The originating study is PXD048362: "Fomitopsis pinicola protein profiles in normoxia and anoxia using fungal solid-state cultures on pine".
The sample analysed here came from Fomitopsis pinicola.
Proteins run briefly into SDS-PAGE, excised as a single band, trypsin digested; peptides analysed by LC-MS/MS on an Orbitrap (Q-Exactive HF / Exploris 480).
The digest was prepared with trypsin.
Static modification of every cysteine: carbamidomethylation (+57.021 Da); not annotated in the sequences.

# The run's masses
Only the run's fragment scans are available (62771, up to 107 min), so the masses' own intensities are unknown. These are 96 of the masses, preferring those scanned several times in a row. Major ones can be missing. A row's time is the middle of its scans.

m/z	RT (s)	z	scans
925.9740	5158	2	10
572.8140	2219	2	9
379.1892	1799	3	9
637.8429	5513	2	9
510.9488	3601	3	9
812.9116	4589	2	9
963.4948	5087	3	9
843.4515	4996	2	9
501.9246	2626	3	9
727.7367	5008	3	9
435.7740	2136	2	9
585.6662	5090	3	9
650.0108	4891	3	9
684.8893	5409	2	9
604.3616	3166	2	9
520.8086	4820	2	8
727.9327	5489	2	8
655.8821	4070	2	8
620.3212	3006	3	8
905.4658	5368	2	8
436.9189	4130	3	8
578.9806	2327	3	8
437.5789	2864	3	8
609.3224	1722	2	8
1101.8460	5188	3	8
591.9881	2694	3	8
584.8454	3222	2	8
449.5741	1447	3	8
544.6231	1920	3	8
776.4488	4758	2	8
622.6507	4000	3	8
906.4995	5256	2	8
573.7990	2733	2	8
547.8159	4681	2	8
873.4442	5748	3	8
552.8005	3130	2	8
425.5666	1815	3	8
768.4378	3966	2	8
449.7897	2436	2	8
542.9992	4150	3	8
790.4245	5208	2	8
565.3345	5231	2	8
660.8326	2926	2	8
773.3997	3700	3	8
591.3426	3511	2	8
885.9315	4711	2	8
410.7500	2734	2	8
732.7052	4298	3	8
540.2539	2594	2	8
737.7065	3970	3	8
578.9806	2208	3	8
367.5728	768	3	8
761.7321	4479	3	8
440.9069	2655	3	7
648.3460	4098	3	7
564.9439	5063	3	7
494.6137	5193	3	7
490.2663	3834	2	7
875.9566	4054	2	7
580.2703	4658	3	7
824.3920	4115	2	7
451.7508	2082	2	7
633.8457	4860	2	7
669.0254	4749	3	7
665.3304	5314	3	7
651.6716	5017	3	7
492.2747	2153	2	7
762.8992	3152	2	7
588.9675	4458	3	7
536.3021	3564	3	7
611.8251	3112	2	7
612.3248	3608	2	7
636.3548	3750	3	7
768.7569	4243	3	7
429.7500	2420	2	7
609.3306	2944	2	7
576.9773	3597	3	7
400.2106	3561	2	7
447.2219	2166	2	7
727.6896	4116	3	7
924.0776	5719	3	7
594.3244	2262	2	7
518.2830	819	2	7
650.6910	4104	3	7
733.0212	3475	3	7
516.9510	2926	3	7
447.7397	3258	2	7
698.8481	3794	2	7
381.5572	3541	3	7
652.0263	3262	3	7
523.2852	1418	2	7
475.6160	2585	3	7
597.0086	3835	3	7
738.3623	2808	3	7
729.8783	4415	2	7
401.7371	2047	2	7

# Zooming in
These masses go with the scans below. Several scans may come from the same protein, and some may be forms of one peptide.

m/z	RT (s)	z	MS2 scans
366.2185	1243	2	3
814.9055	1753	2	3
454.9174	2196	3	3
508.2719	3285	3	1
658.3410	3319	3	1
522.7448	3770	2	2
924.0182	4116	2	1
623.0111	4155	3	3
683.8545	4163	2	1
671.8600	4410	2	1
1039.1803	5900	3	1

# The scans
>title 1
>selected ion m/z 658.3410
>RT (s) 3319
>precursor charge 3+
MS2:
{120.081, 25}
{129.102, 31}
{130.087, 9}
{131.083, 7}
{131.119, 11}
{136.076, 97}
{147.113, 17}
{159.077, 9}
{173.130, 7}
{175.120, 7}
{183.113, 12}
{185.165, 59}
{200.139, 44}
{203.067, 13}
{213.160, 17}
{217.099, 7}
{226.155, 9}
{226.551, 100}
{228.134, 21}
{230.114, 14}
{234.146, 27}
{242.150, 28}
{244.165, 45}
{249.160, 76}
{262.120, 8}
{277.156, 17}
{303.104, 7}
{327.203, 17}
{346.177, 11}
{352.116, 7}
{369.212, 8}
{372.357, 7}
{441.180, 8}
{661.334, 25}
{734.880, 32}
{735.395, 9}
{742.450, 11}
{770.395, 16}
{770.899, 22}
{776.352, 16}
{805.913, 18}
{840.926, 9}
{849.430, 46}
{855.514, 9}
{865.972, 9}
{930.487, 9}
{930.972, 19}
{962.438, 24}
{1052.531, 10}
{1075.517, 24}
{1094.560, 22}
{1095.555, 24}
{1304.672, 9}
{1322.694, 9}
First choice: unknown

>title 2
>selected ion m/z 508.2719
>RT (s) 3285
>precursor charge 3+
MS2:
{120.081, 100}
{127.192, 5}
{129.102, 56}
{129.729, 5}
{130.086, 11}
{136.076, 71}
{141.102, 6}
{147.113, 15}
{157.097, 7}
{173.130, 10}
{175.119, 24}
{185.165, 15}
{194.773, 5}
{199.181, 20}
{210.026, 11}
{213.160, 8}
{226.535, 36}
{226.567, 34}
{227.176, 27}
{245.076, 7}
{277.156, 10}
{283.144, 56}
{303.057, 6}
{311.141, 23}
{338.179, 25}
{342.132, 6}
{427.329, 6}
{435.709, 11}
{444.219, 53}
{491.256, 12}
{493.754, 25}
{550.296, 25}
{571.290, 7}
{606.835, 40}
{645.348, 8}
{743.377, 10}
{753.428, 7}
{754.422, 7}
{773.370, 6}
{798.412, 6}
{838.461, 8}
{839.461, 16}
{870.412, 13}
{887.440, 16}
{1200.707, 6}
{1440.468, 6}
First choice: FYILVPDNETRR 99%
Fragment ions: 120.081 = immonium F, 136.076 = immonium Y, 283.144 = a2, 444.219 = y7(2+), 606.835 = y10(2+), 227.176 = int IL, 338.179 = y5(2+), 550.296 = y9(2+), 493.754 = y8(2+), 175.119 = y1, 311.141 = b2, 199.181 = int IL-CO, 887.440 = y7, 185.165 = int LV-CO, 870.412 = y7-NH3, 435.709 = y7-NH3(2+), 277.156 = int YI, 213.160 = int LV

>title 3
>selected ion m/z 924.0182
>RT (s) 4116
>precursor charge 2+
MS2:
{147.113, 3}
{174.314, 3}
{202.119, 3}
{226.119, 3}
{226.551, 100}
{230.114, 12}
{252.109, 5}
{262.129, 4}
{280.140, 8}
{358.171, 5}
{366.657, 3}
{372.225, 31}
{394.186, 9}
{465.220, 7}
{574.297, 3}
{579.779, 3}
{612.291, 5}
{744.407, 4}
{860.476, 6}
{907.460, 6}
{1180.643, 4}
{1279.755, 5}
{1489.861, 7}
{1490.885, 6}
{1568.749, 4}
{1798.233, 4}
First choice: TQQPIVTGTSVLAIQYK 90%
Fragment ions: 230.114 = b2, 1489.861 = y14, 358.171 = b3, 1180.643 = y11, 147.113 = y1, 202.119 = a2

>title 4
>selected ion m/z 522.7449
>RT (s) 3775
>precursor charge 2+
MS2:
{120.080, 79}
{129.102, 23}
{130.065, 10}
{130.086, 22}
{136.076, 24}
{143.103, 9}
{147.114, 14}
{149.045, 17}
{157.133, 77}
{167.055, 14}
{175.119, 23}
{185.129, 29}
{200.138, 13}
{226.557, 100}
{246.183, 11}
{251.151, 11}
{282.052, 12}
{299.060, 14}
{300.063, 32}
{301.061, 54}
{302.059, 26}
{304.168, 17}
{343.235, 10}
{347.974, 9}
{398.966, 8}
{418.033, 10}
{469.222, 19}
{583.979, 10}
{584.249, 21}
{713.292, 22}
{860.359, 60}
First choice: ALFEDYMR 99%
Fragment ions: 120.080 = immonium F, 157.133 = a2, 860.359 = y6, 185.129 = b2, 136.076 = immonium Y, 175.119 = y1, 713.292 = y5, 584.249 = y4, 469.222 = y3

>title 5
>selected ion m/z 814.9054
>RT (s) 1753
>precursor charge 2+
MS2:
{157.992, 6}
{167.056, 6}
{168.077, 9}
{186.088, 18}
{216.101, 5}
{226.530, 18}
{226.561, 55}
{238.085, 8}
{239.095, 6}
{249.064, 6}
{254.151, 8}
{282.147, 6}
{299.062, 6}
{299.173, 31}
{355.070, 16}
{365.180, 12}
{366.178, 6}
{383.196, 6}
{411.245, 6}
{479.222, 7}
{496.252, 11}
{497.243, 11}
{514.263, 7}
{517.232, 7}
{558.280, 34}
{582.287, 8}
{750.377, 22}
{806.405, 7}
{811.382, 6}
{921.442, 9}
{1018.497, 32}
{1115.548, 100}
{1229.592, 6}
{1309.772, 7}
First choice: QGITNPPGNPAYNASK 99%
Fragment ions: 1115.548 = y11, 558.280 = y11(2+), 1018.497 = y10, 299.173 = b3, 750.377 = y7, 186.088 = b2, 496.252 = b5-H2O, 921.442 = y9, 168.077 = b2-H2O, 582.287 = y5, 514.263 = b5, 383.196 = b4-NH3, 366.178 = int NPPG, 282.147 = b3-NH3, 1229.592 = y12

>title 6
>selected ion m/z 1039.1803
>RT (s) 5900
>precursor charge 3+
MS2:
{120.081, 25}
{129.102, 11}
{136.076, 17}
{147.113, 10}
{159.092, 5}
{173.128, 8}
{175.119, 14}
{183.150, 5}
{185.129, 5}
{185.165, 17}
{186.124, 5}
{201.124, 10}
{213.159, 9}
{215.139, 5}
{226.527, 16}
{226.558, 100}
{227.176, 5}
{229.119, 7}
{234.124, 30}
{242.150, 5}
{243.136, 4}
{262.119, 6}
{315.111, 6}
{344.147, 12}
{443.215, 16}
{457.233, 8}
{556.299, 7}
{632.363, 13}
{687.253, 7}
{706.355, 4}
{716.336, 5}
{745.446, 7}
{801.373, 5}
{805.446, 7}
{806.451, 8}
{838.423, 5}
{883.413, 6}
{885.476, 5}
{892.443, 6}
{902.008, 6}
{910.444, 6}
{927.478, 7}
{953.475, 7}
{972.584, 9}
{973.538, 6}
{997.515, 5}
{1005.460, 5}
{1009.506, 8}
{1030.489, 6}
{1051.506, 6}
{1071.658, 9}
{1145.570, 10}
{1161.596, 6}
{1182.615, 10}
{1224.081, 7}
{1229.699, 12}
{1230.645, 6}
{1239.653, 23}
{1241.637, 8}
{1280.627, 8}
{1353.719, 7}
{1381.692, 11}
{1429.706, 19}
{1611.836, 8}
First choice: VLDDIITDEFTAGDGNSLGPAEIHEFLAR 90%
Fragment ions: 120.081 = immonium F, 1239.653 = y11, 185.165 = a2, 443.215 = b4, 175.119 = y1, 344.147 = int LDD, 1182.615 = y10, 213.159 = b2, 457.233 = int LDDI, 1280.627 = y24(2+), 556.299 = b5, 1224.081 = y23(2+), 997.515 = y8-NH3

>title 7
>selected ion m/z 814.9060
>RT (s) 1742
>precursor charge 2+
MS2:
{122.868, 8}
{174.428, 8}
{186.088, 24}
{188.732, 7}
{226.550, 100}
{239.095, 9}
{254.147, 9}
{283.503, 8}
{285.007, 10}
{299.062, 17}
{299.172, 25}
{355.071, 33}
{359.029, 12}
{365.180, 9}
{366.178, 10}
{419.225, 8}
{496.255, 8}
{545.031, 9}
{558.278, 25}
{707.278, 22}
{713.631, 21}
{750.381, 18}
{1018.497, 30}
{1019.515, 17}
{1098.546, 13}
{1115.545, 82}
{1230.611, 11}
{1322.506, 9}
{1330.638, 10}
Same precursor as scan 5 and at about the same time. The peaks in common include scan 5's b2, b3, y7, y10, y11 and y11(2+).
First choice: QGITNPPGNPAYNASK 90%
Fragment ions: 1115.545 = y11, 1018.497 = y10, 299.172 = b3, 558.278 = y11(2+), 186.088 = b2, 750.381 = y7, 366.178 = int NPPG, 1330.638 = y13, 419.225 = y4, 496.255 = b5-H2O

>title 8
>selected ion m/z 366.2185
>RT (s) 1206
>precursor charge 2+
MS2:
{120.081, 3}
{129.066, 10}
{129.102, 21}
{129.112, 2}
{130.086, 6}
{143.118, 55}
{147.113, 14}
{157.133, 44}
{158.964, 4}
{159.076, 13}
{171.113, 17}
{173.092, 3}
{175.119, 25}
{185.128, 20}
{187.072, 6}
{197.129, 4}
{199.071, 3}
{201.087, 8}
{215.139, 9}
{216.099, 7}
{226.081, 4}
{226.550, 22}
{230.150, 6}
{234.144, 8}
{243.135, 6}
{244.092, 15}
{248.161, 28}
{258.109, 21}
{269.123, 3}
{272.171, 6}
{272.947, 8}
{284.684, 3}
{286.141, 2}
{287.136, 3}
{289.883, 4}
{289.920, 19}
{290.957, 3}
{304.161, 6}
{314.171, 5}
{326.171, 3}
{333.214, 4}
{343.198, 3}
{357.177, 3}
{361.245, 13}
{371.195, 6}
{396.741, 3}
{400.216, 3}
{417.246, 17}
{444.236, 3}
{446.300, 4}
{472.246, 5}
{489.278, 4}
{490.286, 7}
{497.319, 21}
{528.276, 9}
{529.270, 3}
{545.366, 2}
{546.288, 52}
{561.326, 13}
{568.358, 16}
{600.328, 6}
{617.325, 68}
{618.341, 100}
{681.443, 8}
First choice: LGAELTK 70% or LGAEITK 25%
Fragment ions under the best match: 618.341 = y6, 143.118 = a2, 248.161 = y2, 129.102 = y1-H2O, 258.109 = int GAE, 171.113 = b2, 147.113 = y1, 361.245 = y3, 561.326 = y5, 490.286 = y4, 130.086 = y1-NH3, 230.150 = y2-H2O, 600.328 = y6-H2O, 371.195 = b4, 314.171 = int AEL, 343.198 = a4

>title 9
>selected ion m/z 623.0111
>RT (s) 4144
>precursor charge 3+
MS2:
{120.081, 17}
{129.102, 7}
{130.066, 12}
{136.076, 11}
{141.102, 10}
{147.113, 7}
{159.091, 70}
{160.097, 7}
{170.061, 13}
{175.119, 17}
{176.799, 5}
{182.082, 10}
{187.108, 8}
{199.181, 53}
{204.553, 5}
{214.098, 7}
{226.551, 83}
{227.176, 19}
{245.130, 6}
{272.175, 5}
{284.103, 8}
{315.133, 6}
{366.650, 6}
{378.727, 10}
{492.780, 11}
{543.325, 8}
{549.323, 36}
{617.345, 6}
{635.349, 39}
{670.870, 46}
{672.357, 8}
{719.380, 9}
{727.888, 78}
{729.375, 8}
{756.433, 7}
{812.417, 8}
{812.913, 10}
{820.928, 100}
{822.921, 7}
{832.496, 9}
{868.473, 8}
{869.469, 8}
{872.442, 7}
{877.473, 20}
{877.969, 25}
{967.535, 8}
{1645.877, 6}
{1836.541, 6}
First choice: ILWNAGDLVEGRPALSR 99%
Fragment ions: 820.928 = y15(2+), 727.888 = y14(2+), 159.091 = immonium W, 199.181 = a2, 670.870 = y13(2+), 635.349 = y12(2+), 549.323 = y10(2+), 877.969 = y16(2+) M+1, 877.473 = y16(2+), 227.176 = b2, 175.119 = y1, 492.780 = y9(2+), 812.913 = y15-NH3(2+) M+1, 378.727 = y7(2+), 719.380 = y14-NH3(2+), 869.469 = y8-NH3 M+1, 967.535 = y9-NH3, 868.473 = y8-NH3, 543.325 = y5, 812.417 = y15-NH3(2+), 160.097 = immonium W M+1

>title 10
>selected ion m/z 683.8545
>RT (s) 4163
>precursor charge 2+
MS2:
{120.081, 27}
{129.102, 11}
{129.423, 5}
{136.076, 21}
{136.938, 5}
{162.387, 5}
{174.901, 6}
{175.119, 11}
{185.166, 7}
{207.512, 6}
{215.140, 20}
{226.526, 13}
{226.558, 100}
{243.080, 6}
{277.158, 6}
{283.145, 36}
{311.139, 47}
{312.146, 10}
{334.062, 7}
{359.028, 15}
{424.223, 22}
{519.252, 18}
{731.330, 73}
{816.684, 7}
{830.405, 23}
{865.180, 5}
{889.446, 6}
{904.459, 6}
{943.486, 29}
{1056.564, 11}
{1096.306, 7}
Compared with scan 2, this peptide measures about 156.10 Da lighter. Recurring here: scan 2's b2 and y1. Shifted by that mass: scan 2's y7 to 731.330 (y6 here).
First choice: FYILVPDNETR 99%
Fragment ions: 731.330 = y6, 311.139 = b2, 283.145 = a2, 943.486 = y8, 120.081 = immonium F, 830.405 = y7, 424.223 = b3, 136.076 = immonium Y, 519.252 = y4, 1056.564 = y9, 175.119 = y1

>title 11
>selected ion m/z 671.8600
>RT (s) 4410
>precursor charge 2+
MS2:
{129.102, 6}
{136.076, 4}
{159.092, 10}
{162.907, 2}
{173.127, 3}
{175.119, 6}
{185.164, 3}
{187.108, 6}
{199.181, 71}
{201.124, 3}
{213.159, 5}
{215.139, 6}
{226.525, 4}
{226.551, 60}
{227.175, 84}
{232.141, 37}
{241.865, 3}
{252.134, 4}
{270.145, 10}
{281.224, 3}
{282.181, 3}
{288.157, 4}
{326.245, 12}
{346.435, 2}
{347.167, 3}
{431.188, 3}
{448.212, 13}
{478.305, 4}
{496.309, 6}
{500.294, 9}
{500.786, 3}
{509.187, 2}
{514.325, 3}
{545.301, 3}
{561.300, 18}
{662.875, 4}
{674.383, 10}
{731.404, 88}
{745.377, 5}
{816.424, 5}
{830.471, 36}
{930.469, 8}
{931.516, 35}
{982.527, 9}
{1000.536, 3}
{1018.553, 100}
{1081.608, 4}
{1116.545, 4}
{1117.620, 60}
First choice: ILWNAGDLVEGR 99%
Fragment ions: 227.175 = b2, 199.181 = a2, 232.141 = y2, 159.092 = immonium W, 982.527 = b9, 930.469 = y9, 175.119 = y1, 816.424 = y8, 745.377 = y7, 1116.545 = y10

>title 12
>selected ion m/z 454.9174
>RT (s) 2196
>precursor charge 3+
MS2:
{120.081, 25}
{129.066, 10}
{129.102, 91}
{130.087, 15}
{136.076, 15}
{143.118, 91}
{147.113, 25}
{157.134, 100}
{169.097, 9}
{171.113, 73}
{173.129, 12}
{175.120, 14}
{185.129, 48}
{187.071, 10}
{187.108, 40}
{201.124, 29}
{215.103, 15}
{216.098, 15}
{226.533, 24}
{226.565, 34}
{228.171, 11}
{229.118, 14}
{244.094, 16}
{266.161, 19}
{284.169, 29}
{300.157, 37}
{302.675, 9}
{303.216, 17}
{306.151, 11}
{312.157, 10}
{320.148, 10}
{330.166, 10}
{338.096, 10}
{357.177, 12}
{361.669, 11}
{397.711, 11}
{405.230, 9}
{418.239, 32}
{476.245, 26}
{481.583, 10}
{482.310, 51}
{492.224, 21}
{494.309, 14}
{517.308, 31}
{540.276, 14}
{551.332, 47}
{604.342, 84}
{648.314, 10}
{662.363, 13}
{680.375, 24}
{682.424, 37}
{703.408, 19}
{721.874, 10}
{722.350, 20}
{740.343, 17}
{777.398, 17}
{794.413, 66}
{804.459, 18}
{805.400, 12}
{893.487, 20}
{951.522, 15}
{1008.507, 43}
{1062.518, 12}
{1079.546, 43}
First choice: VAIADVNEGPLHK 99%
Fragment ions: 129.102 = y1-H2O, 143.118 = a2, 171.113 = b2, 794.413 = y7, 551.332 = y5, 1079.546 = y10, 1008.507 = y9, 300.157 = int IAD, 284.169 = y2, 147.113 = y1, 680.375 = y6, 893.487 = y8, 266.161 = y2-H2O, 777.398 = y7-NH3, 130.087 = y1-NH3, 494.309 = y4, 540.276 = y10(2+), 662.363 = y6-H2O, 1062.518 = y10-NH3, 397.711 = y7(2+)

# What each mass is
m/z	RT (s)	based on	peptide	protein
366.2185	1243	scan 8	LGAELTK (I or L uncertain)	NAD-binding protein (S8E5A6)
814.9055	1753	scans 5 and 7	QGITNPPGNPAYNASK	NAD-binding protein (S8E5A6)
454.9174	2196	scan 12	VAIADVNEGPLHK	NAD-binding protein (S8E5A6)
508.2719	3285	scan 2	FYILVPDNETRR	NAD-binding protein (S8E5A6)
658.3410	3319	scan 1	not assigned	-
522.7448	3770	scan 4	ALFEDYMR	NAD-binding protein (S8E5A6)
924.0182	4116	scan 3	TQQPIVTGTSVLAIQYK	Proteasome subunit beta (S8FEL5)
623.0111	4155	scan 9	ILWNAGDLVEGRPALSR	NAD-binding protein (S8E5A6)
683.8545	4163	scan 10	FYILVPDNETR	NAD-binding protein (S8E5A6)
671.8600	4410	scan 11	ILWNAGDLVEGR	NAD-binding protein (S8E5A6)
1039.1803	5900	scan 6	VLDDIITDEFTAGDGNSLGPAEIHEFLAR	Proteasome subunit beta (S8FEL5)

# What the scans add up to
- Scans 2, 4, 5, 7, 8, 9, 10, 11 and 12: 8 peptides of NAD-binding protein (FOMPIDRAFT_161313, S8E5A6, Fomitopsis schrenkii). These scans cover residues 68-87, 181-196, 265-276, 283-299 and 306-313 of its 320 residues.
- Scans 3 and 6: 2 peptides of Proteasome subunit beta (FOMPIDRAFT_144359, S8FEL5, Fomitopsis schrenkii). These scans cover residues 42-58 and 107-135 of its 265 residues.